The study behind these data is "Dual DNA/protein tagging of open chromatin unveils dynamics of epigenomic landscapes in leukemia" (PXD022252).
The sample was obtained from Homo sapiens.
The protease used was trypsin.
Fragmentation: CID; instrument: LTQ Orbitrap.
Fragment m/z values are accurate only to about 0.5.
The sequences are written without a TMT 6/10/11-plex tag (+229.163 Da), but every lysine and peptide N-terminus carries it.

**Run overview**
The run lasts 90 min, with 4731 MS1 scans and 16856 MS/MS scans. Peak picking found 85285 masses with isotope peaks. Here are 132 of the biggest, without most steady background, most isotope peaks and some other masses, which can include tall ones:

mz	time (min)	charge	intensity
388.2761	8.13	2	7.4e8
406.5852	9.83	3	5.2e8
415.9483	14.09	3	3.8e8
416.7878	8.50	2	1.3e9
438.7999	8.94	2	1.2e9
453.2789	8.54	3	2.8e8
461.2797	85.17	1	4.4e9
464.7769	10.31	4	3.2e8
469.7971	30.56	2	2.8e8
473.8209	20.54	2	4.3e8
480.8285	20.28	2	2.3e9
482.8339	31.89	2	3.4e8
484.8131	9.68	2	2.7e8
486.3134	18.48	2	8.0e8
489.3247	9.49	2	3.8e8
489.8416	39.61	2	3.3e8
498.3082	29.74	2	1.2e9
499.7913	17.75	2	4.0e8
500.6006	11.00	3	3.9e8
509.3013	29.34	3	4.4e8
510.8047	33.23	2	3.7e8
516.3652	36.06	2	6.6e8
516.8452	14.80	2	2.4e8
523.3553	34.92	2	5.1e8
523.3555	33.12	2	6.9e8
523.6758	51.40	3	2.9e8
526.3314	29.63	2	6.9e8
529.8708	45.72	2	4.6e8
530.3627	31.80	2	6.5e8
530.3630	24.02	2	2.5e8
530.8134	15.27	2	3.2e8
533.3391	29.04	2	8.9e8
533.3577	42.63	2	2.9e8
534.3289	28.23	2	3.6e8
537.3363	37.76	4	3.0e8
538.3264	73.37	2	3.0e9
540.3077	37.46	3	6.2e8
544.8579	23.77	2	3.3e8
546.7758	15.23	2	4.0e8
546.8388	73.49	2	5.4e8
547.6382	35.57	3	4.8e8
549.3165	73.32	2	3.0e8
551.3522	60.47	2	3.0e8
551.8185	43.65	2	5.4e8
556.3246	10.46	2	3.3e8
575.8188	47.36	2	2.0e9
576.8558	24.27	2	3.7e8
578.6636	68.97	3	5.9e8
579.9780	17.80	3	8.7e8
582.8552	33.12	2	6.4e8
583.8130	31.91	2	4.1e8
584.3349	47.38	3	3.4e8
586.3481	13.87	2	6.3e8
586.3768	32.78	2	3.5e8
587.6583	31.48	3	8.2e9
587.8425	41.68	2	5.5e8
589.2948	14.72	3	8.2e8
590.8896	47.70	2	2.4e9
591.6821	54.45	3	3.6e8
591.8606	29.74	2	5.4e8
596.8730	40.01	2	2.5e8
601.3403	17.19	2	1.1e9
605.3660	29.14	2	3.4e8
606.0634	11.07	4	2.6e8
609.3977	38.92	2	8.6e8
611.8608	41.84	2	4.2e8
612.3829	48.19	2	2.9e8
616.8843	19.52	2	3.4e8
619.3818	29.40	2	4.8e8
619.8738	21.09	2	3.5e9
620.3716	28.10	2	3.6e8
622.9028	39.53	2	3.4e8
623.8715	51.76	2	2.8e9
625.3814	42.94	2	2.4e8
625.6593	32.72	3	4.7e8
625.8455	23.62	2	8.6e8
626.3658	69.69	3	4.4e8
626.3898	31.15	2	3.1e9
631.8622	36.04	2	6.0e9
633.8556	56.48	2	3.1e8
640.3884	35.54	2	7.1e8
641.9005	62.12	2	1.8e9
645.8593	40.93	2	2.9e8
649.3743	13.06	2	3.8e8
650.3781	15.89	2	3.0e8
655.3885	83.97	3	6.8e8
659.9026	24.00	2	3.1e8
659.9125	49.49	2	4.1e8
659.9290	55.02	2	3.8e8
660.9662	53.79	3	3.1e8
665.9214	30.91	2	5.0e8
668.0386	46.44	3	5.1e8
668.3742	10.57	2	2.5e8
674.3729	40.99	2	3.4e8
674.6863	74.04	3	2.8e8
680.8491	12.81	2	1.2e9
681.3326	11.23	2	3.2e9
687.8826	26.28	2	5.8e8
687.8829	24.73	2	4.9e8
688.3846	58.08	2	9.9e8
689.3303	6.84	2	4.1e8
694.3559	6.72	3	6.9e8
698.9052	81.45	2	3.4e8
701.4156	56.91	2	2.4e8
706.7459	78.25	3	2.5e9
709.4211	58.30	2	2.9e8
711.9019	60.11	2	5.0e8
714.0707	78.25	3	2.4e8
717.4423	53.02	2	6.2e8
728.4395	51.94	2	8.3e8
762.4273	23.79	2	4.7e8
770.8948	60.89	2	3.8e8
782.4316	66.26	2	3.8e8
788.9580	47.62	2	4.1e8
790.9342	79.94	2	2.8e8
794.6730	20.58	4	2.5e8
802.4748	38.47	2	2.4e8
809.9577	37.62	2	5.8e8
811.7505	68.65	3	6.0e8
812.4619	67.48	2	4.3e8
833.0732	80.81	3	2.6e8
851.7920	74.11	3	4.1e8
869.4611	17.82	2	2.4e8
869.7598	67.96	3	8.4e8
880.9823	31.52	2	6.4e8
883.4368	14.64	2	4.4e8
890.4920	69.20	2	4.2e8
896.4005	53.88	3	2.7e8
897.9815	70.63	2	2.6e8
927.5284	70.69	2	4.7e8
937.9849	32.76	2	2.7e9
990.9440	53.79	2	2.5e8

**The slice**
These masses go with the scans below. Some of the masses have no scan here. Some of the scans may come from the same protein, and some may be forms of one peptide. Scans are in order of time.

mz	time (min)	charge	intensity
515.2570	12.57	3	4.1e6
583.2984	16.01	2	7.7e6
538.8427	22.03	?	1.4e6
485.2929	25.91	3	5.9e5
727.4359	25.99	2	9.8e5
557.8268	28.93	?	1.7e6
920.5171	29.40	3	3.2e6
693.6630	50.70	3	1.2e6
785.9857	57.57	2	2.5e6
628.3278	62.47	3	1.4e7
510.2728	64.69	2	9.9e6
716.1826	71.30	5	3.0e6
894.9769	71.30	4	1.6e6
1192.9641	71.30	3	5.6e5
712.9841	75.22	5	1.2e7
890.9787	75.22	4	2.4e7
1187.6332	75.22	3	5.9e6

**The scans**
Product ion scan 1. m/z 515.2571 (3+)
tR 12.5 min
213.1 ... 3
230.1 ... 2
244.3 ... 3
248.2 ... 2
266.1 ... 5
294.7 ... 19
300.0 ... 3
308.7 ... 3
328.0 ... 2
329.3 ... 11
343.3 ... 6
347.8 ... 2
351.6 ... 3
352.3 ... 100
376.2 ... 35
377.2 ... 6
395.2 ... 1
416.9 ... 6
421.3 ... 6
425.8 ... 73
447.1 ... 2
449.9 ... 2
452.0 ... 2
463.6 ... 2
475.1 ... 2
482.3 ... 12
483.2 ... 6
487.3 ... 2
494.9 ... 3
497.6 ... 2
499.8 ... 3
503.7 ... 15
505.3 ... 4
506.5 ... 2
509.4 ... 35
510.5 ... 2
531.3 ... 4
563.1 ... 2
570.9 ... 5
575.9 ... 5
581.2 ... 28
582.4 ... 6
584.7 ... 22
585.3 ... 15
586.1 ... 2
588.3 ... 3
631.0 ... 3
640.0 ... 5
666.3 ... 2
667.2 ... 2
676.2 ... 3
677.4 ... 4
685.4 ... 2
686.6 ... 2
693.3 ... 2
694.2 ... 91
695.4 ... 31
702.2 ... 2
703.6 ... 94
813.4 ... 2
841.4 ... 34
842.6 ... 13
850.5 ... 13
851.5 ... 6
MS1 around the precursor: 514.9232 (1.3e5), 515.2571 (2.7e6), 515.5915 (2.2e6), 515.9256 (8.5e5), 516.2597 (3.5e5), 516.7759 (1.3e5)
Assignment: FWMM(+15.99)DIATQR - 65% or something else - 35%
What each peak is: 352.3 -> y6(2+); 703.6 -> y6; 694.2 -> b3; 425.8 -> y7(2+); 509.4 -> precursor-18(3+); 841.4 -> b4; 584.7 -> y9(2+); 294.7 -> y5(2+); 850.5 -> y7; 482.3 -> y8-18(2+); 851.5 -> y7 M+1; 570.9 -> b7(2+); 588.3 -> y5; 666.3 -> a3

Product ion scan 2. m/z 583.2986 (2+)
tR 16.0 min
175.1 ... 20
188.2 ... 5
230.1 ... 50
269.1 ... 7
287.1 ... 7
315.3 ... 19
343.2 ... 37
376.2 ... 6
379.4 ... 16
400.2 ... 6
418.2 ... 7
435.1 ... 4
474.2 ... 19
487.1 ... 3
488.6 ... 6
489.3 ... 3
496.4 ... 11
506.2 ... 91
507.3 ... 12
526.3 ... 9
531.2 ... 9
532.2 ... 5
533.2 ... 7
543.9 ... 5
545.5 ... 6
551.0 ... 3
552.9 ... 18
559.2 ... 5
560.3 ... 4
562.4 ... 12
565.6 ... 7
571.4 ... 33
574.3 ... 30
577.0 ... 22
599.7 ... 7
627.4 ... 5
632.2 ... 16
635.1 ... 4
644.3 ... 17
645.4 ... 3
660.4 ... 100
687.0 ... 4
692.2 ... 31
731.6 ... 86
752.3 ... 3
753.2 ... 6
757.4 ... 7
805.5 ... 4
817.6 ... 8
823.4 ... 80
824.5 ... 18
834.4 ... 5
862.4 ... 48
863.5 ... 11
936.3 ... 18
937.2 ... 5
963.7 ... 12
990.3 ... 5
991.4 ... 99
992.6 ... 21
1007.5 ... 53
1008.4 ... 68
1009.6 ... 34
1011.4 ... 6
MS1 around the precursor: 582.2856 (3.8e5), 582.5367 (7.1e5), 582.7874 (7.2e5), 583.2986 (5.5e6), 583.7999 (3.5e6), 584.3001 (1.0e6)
Assignment: IMGEAMER - 99%
What each peak is: 660.4 -> b4; 991.4 -> b7; 506.2 -> y4; 823.4 -> y7; 862.4 -> b6; 343.2 -> b1; 692.2 -> y6; 574.3 -> precursor-18(2+); 992.6 -> b7 M+1; 175.1 -> y1; 315.3 -> a1; 474.2 -> b2; 824.5 -> y7 M+1; 507.3 -> y4 M+1; 863.5 -> b6 M+1; 531.2 -> b3; 287.1 -> y2-17; 418.2 -> y3-17; 834.4 -> a6; 435.1 -> y3

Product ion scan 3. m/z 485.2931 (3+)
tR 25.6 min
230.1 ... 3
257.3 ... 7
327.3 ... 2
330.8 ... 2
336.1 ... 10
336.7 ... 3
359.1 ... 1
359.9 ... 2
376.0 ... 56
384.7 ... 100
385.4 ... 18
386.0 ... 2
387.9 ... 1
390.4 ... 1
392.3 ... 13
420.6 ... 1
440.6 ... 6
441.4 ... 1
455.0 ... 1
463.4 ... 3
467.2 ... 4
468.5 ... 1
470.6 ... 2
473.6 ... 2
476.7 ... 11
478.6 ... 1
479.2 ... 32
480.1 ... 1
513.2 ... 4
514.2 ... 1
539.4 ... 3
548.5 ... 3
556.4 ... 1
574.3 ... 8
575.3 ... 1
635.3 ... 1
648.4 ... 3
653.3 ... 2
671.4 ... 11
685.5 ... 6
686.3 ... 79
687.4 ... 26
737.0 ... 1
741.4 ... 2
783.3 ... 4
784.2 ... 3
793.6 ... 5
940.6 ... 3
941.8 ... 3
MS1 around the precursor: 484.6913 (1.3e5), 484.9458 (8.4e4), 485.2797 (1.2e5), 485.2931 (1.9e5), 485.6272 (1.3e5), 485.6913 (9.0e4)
Assignment: IEDVPPPTK - 95%
What each peak is: 384.7 -> y5(2+); 686.3 -> b4; 376.0 -> y1; 479.2 -> precursor-18(3+); 687.4 -> b4 M+1; 392.3 -> b5(2+); 671.4 -> y4; 336.1 -> y4(2+); 574.3 -> y3; 440.6 -> b6(2+); 783.3 -> b5; 784.2 -> b5 M+1; 327.3 -> y4-18(2+); 575.3 -> y3 M+1

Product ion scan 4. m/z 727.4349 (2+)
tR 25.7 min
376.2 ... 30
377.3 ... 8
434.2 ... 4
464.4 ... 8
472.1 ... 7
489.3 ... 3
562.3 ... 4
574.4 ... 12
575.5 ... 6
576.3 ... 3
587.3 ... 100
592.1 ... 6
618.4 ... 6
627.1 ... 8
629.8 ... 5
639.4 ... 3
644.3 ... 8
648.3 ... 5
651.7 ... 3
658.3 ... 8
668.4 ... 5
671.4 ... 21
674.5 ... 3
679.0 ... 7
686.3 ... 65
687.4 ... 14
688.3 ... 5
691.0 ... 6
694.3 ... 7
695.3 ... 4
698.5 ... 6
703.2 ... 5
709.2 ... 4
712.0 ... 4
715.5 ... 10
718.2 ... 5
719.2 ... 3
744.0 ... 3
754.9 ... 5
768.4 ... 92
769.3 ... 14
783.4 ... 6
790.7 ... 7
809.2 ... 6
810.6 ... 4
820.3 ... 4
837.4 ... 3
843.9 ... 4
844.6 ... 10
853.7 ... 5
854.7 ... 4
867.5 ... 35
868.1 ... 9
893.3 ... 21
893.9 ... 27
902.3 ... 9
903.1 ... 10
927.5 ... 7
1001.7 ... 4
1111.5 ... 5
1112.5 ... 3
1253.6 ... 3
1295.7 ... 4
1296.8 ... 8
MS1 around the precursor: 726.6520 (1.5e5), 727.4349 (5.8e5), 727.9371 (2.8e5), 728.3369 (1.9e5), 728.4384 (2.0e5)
Same neutral mass as scan 3, at another charge and at about the same time. Shared peaks include scan 3's b4, b5, y1, y3 and y4.
Assignment: IEDVPPPTK - 99%
What each peak is: 587.3 -> b3; 768.4 -> y5; 686.3 -> b4; 867.5 -> y6; 376.2 -> y1; 671.4 -> y4; 687.4 -> b4 M+1; 769.3 -> y5 M+1; 574.4 -> y3; 658.3 -> a4; 377.3 -> y1 M+1; 472.1 -> b2; 783.4 -> b5; 1111.5 -> y8; 668.4 -> b4-18; 434.2 -> y6(2+); 1112.5 -> y8 M+1

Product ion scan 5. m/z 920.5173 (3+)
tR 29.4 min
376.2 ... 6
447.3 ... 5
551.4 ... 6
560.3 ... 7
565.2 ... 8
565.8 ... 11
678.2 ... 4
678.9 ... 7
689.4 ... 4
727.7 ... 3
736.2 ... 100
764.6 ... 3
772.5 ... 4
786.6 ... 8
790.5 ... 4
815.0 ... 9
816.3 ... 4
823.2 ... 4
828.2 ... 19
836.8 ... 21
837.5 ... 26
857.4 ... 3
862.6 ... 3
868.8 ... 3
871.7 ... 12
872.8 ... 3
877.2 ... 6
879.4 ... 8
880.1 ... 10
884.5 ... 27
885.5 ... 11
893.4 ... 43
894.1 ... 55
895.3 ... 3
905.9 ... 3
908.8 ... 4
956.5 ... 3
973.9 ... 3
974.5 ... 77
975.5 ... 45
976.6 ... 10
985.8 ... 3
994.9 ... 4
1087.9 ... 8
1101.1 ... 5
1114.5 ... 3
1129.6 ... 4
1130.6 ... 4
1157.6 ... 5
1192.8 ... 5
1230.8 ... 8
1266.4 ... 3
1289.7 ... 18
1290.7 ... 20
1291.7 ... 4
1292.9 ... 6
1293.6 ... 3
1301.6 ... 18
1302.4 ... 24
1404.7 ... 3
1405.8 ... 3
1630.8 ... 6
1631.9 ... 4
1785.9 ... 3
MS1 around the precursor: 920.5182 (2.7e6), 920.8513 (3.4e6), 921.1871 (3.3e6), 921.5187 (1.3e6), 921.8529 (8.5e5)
Assignment: ASQQQKPEDTTIPSTELAK - 99%
What each peak is: 736.2 -> b9(2+); 974.5 -> y7; 975.5 -> y7 M+1; 893.4 -> b12(2+); 884.5 -> b12-18(2+); 836.8 -> b11(2+); 828.2 -> b11-18(2+); 1289.7 -> y10; 565.8 -> b6(2+); 786.6 -> b10(2+); 560.3 -> y3; 1630.8 -> y13; 376.2 -> y1; 447.3 -> y2; 1192.8 -> b18(2+); 1129.6 -> b6; 790.5 -> y5; 1631.9 -> y13 M+1; 1130.6 -> b6 M+1; 689.4 -> y4; 956.5 -> y7-18; 1404.7 -> y11; 1785.9 -> b12

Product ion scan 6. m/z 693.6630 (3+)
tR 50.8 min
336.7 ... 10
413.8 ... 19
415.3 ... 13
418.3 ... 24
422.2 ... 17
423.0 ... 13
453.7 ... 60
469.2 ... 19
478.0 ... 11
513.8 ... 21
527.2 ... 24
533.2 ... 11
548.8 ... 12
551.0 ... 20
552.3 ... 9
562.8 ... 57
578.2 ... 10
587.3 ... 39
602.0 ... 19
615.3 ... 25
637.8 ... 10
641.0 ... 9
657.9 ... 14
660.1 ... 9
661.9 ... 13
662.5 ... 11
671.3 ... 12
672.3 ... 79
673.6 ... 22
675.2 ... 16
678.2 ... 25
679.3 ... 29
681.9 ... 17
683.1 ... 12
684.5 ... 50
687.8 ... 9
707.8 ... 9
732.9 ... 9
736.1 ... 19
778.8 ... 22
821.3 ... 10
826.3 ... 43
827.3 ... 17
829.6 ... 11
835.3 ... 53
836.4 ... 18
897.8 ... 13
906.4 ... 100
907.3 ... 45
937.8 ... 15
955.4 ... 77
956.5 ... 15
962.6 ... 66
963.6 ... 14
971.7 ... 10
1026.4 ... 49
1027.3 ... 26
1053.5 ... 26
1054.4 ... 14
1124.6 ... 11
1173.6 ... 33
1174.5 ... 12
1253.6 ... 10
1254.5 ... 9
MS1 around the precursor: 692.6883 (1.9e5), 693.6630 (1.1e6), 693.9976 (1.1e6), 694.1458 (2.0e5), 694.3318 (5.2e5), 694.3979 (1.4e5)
Assignment: GQSLGYAFAEFQEHEH - 99%
What each peak is: 906.4 -> b7; 672.3 -> b5; 955.4 -> y7; 962.6 -> b15(2+); 453.7 -> b7(2+); 562.8 -> b9(2+); 835.3 -> b6; 1026.4 -> y8; 907.3 -> b7 M+1; 826.3 -> y6; 587.3 -> y9(2+); 1173.6 -> y9; 679.3 -> y5; 1053.5 -> b8; 1027.3 -> y8 M+1; 615.3 -> b4; 527.2 -> b8(2+); 513.8 -> y8(2+); 413.8 -> y6(2+); 836.4 -> b6 M+1; 827.3 -> y6 M+1; 422.2 -> y3; 956.5 -> y7 M+1; 1054.4 -> b8 M+1; 897.8 -> b14(2+); 415.3 -> b2; 1174.5 -> y9 M+1; 1124.6 -> b9; 829.6 -> b13(2+); 1253.6 -> b10; 687.8 -> precursor-18(3+); 732.9 -> y12(2+); 1254.5 -> b10 M+1

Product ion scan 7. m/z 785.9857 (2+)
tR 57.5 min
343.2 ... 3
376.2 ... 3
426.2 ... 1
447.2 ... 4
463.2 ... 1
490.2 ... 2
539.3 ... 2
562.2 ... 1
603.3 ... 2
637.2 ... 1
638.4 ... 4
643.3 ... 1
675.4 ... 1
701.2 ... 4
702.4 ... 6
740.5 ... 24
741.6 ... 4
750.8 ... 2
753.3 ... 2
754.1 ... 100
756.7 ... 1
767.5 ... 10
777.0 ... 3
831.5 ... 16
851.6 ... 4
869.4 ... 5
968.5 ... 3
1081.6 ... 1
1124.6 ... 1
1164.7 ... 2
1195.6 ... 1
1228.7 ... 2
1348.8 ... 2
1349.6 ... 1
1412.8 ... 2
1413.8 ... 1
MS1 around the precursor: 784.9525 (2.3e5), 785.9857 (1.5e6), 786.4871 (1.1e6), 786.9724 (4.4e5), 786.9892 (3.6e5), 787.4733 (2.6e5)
Assignment: IM(+15.99)LVEPPVAK - 99%
What each peak is: 740.5 -> y5; 831.5 -> b5; 702.4 -> b4; 869.4 -> y6; 447.2 -> y2; 851.6 -> y6-18; 741.6 -> y5 M+1; 968.5 -> y7; 376.2 -> y1; 777.0 -> precursor-18(2+); 343.2 -> b1; 603.3 -> b3; 1228.7 -> y9; 490.2 -> b2; 1195.6 -> b9; 1124.6 -> b8

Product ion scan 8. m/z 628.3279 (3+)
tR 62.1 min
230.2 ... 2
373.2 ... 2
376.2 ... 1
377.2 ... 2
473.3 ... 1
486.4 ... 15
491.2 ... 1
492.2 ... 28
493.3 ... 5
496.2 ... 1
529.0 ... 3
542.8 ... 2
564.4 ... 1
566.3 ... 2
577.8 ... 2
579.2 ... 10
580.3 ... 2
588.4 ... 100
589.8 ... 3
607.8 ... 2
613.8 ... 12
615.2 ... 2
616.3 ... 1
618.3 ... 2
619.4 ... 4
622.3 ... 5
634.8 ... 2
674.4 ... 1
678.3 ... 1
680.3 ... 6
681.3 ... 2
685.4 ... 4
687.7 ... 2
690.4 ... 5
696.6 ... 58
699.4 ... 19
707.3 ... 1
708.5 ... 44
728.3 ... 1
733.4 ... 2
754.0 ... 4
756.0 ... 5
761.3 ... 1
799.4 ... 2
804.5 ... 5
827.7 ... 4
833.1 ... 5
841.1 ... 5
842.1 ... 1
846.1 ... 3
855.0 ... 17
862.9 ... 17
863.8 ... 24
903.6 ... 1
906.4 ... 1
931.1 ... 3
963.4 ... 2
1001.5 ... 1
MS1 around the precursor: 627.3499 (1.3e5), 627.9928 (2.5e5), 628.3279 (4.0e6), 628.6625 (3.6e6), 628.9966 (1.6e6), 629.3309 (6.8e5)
Assignment: FDSEPSAVALELPTR, carrying a sodium ion in place of a proton (+21.982 Da) at an undetermined site - 90%
What each peak is: 696.6 -> y13(2+); 492.2 -> b2; 699.4 -> b11(2+); 855.0 -> b14(2+); 486.4 -> y4; 579.2 -> b3; 756.0 -> b12(2+); 690.4 -> b11-18(2+); 622.3 -> precursor-18(3+); 804.5 -> b13(2+); 754.0 -> y14(2+); 846.1 -> b14-18(2+); 529.0 -> y10(2+); 580.3 -> b3 M+1

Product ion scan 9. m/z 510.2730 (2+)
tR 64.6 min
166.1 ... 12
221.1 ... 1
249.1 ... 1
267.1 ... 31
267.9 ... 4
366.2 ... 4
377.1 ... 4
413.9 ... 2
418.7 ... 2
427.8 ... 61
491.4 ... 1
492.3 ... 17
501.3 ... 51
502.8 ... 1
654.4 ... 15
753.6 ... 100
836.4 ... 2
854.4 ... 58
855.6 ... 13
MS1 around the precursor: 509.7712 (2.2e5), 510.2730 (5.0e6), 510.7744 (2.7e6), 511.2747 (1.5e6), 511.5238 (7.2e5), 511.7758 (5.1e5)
Assignment: GFGYVTF - 98%
What each peak is: 753.6 -> b5; 854.4 -> b6; 501.3 -> precursor-18(2+); 267.1 -> y2; 654.4 -> b4; 855.6 -> b6 M+1; 166.1 -> y1; 366.2 -> y3; 836.4 -> b6-18; 249.1 -> y2-18; 491.4 -> b3

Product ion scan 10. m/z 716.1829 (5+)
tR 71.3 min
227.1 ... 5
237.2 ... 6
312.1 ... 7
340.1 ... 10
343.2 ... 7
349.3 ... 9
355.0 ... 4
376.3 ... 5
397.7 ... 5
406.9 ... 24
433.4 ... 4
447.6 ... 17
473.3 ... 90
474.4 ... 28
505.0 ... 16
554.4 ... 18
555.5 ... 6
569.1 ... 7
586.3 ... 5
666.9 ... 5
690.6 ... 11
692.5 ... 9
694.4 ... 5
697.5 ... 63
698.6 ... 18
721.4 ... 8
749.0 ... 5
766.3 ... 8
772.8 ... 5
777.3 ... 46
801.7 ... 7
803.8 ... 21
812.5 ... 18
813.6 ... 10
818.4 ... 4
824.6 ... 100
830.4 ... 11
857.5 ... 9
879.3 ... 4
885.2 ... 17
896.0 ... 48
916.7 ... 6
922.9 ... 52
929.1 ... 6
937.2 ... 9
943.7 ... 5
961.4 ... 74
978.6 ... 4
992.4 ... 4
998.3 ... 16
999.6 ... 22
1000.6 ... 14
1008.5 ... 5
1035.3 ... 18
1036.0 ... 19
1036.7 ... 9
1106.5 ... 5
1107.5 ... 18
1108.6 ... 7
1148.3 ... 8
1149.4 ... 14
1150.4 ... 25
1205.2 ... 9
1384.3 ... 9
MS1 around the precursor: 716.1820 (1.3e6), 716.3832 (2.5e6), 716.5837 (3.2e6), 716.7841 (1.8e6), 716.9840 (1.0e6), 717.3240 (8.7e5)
Assignment: LPEQPVDVPSEIADSSM(+15.99)TRPQELPELPK - 90%
What each peak is: 824.6 -> y20(3+); 473.3 -> y2; 697.5 -> b4; 777.3 -> b5-17; 474.4 -> y2 M+1; 406.9 -> y5(2+); 812.5 -> y5; 698.6 -> b4 M+1; 1107.5 -> b8; 554.4 -> b8(2+); 505.0 -> b7(2+); 1149.4 -> b19(2+); 813.6 -> y5 M+1; 857.5 -> y21(3+); 349.3 -> b4(2+) or y4-18(2+); 1036.7 -> y7-18; 343.2 -> b1; 1108.6 -> b8 M+1; 237.2 -> y2(2+); 376.3 -> y1; 1008.5 -> b7; 586.3 -> y3

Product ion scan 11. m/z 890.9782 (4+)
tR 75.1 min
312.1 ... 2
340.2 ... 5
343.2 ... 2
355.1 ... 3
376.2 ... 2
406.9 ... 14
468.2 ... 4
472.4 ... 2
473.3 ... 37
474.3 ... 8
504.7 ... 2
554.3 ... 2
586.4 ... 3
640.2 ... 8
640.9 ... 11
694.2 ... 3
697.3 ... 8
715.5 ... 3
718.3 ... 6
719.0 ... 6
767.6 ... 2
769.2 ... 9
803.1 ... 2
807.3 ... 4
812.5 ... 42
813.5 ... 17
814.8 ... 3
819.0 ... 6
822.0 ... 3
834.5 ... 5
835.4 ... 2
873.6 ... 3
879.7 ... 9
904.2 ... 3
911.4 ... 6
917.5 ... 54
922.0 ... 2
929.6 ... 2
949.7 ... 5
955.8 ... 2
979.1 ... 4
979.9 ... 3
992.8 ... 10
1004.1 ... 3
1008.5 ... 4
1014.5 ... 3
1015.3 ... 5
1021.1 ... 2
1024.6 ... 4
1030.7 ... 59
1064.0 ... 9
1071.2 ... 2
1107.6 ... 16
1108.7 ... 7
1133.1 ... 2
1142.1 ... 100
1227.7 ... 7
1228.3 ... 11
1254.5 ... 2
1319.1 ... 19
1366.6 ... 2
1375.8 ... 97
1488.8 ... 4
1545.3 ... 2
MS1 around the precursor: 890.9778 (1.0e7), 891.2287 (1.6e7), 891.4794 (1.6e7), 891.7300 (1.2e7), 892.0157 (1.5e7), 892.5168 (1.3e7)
Compared with scan 10, this peptide measures about 15.99 Da lighter. The peaks in common include that scan's b1, b7, b8, y1, y2, y3, y5 and y5(2+).
Assignment: LPEQPVDVPSEIADSSMTRPQELPELPK - 99%
What each peak is: 812.5 -> y5; 473.3 -> y2; 1319.1 -> b22(2+); 813.5 -> y5 M+1; 1107.6 -> b8; 406.9 -> y5(2+); 769.2 -> y11(2+); 1064.0 -> b18(2+); 474.3 -> y2 M+1; 1227.7 -> y20(2+); 1108.7 -> b8 M+1; 834.5 -> y12(2+); 1008.5 -> b7; 979.1 -> y15(2+); 586.4 -> y3; 1014.5 -> y16(2+); 904.2 -> b15(2+); 1004.1 -> b17-18(2+); 715.5 -> y4; 376.2 -> y1; 343.2 -> b1

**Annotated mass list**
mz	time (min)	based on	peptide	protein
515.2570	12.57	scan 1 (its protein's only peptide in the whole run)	FWMM(+15.99)DIATQR (uncertain)	ZNF223, if the peptide is right (rests on one peptide)
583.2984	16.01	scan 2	IMGEAMER	TARS1
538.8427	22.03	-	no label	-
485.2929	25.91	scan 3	IEDVPPPTK	PAXIP1
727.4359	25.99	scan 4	IEDVPPPTK	PAXIP1
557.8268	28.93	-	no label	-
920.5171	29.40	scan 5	ASQQQKPEDTTIPSTELAK	PSMD8
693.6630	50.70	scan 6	GQSLGYAFAEFQEHEH	RBM28
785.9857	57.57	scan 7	IM(+15.99)LVEPPVAK	SON
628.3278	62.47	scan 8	FDSEPSAVALELPTR, carrying a sodium ion in place of a proton (+21.982 Da) at an undetermined site	SON
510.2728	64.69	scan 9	GFGYVTF	RBM28 (or a close relative)
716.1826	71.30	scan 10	LPEQPVDVPSEIADSSM(+15.99)TRPQELPELPK	SON
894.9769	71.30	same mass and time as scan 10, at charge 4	LPEQPVDVPSEIADSSM(+15.99)TRPQELPELPK	SON
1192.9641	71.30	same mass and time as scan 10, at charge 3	LPEQPVDVPSEIADSSM(+15.99)TRPQELPELPK	SON
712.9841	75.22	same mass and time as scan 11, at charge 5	LPEQPVDVPSEIADSSMTRPQELPELPK	SON
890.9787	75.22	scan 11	LPEQPVDVPSEIADSSMTRPQELPELPK	SON
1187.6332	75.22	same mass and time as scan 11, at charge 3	LPEQPVDVPSEIADSSMTRPQELPELPK	SON

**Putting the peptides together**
- Scans 6 and 9: 2 peptides of RNA-binding protein 28 (RBM28, Q9NW13). These scans cover residues 46-52 and 537-552 of its 759 residues. 1 of the peptides could also come from a close relative.
- Scans 7, 8, 10 and 11: 3 peptides of Protein SON (SON, P18583). These scans cover residues 158-172, 289-298 and 339-366 of its 2426 residues.